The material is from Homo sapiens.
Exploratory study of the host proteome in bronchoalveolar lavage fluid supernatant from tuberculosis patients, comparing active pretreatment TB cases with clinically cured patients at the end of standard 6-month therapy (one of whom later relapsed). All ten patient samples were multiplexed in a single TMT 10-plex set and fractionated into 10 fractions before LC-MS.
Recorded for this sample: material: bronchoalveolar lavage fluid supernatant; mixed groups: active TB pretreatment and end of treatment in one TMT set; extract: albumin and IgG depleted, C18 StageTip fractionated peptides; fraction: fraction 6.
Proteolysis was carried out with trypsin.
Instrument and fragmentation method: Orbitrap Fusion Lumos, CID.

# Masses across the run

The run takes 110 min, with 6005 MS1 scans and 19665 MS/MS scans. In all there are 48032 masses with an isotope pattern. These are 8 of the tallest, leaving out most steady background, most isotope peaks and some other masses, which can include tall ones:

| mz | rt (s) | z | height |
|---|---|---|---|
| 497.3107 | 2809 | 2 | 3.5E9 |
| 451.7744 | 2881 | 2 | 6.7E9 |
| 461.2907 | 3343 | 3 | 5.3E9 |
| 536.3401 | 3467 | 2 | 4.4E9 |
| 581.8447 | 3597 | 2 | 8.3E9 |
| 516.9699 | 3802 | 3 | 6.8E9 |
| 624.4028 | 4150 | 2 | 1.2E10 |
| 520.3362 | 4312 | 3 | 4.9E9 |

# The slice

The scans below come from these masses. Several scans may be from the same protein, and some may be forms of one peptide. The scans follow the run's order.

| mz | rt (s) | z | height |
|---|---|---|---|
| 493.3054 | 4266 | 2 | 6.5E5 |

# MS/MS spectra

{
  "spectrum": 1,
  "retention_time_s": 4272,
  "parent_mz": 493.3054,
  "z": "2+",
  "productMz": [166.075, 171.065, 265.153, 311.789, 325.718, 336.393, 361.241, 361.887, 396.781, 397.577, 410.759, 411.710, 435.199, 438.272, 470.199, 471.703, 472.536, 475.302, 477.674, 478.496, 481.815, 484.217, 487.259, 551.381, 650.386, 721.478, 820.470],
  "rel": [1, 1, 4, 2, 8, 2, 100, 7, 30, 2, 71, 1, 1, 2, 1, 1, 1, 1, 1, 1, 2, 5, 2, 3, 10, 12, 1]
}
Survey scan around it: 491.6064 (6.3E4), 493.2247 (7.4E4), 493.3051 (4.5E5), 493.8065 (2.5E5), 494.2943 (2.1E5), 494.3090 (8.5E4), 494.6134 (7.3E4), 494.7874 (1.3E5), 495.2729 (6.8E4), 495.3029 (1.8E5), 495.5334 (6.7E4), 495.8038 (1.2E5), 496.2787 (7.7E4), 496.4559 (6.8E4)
Interpretation: (tmt)-AHLVAVF [probable]
Peak annotations: {"y2": 265.153, "b4²⁺": 325.718, "b5²⁺": 361.241, "b6²⁺": 410.759, "b2": 438.272, "b5": 721.478}

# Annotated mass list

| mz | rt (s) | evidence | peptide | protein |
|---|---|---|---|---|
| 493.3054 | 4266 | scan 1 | (tmt)-AHLVAVF | ANXA11 |